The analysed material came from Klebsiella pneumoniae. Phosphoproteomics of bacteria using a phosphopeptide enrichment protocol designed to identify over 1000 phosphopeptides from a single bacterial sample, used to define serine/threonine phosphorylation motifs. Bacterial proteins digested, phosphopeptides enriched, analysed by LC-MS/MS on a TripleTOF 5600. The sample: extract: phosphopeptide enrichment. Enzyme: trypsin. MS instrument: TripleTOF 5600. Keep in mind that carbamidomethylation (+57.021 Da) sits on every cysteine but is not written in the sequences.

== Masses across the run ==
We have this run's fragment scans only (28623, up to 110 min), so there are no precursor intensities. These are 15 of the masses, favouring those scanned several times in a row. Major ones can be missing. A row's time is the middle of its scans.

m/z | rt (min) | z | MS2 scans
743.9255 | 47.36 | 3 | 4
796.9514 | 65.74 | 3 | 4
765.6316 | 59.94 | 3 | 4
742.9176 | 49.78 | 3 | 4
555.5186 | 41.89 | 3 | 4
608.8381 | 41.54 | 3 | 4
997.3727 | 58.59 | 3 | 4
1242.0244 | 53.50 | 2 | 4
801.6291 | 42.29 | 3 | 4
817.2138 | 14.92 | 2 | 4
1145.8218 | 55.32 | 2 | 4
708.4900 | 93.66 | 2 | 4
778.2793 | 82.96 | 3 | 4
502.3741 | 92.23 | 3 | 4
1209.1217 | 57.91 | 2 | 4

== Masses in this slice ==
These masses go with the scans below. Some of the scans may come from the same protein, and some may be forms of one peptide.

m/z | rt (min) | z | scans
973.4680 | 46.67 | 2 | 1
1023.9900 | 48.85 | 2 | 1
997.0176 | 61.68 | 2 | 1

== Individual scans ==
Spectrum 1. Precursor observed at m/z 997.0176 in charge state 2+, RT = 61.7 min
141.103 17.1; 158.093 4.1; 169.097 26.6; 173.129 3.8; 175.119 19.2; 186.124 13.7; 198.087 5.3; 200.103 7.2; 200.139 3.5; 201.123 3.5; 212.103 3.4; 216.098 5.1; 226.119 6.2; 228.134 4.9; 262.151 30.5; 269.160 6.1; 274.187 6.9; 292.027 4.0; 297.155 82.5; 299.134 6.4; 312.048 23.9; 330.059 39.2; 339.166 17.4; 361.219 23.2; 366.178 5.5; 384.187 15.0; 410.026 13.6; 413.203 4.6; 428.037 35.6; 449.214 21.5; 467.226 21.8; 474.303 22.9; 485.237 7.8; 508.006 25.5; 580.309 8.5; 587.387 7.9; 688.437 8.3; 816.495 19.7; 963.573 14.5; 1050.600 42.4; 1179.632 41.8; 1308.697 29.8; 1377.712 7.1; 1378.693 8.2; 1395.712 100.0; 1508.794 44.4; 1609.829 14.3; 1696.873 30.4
Best match: PAQSTISEESFQTLLVSR 99%
Fragment assignments: a2 (141.103); y1-NH3 (158.093); b2 (169.097); int. IS-CO (173.129); y1 (175.119); int. QS-H2O (198.087); int. AQ (200.103); int. IS (201.123); int. QS (216.098); y2 (262.151); a3 (269.160); b3 (297.155); y3 (361.219); b4-H2O (366.178); b4 (384.187); b5-H2O (467.226); y4 (474.303); b5 (485.237); b6-H2O (580.309); y5 (587.387); y6 (688.437); y7 (816.495); y8 (963.573); y9 (1050.600); y10 (1179.632); y12-H2O (1377.712); y12-NH3 (1378.693); y12 (1395.712); y13 (1508.794); y14 (1609.829); y15 (1696.873)

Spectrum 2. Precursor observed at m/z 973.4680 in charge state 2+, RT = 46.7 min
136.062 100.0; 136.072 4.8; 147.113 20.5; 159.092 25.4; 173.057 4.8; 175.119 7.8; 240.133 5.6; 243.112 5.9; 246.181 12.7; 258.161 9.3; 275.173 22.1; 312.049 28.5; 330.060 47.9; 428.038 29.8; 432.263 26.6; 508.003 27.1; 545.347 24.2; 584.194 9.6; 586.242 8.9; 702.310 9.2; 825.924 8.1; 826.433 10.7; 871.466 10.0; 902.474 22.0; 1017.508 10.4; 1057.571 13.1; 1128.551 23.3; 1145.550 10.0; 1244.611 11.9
Best match: VTDGSGNAVQDGQGDLWVK 90%
Fragment assignments: y1 (147.113); imm(W) (159.092); y2 (246.181); y3 (432.263); y4 (545.347); b8 (702.310); y8 (902.474); y9 (1017.508); y10-NH3 (1128.551); y10 (1145.550); y11 (1244.611)

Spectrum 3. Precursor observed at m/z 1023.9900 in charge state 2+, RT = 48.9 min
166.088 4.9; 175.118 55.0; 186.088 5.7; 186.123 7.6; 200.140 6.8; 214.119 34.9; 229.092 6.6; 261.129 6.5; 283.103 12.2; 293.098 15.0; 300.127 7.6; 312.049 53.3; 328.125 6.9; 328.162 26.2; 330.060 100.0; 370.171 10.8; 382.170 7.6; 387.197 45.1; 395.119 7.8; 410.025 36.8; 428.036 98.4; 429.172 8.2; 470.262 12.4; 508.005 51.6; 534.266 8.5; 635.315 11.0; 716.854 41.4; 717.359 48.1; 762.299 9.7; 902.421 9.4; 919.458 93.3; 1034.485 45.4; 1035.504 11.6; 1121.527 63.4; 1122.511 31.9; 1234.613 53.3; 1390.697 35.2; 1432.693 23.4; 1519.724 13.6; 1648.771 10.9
Best match: VNNAEEGVLSN[Deamidated]GVQTFPDR 99%
Fragment assignments: y1 (175.118); int. NA (186.088); a2 (186.123); b2 (214.119); int. NN (229.092); int. NNA (300.127); b3 (328.162); y3-NH3 (370.171); b4-NH3 (382.170); y3 (387.197); int. NNAE (429.172); y4 (534.266); y5 (635.315); y8-NH3 (902.421); y8 (919.458); y9 (1034.485); y10 (1121.527); y11 (1234.613); y13 (1390.697); y14 (1519.724); y15 (1648.771)

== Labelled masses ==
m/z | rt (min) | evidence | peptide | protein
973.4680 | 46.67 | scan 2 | VTDGSGNAVQDGQGDLWVK | lolA
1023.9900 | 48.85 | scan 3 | VNNAEEGVLSN[Deamidated]GVQTFPDR | Putative glucose-6-phosphate 1-epimerase (A0A6G4M7A5)
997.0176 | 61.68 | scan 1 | PAQSTISEESFQTLLVSR | Glycine betaine ABC transporter substrate-binding protein (A0A0W8ABX9)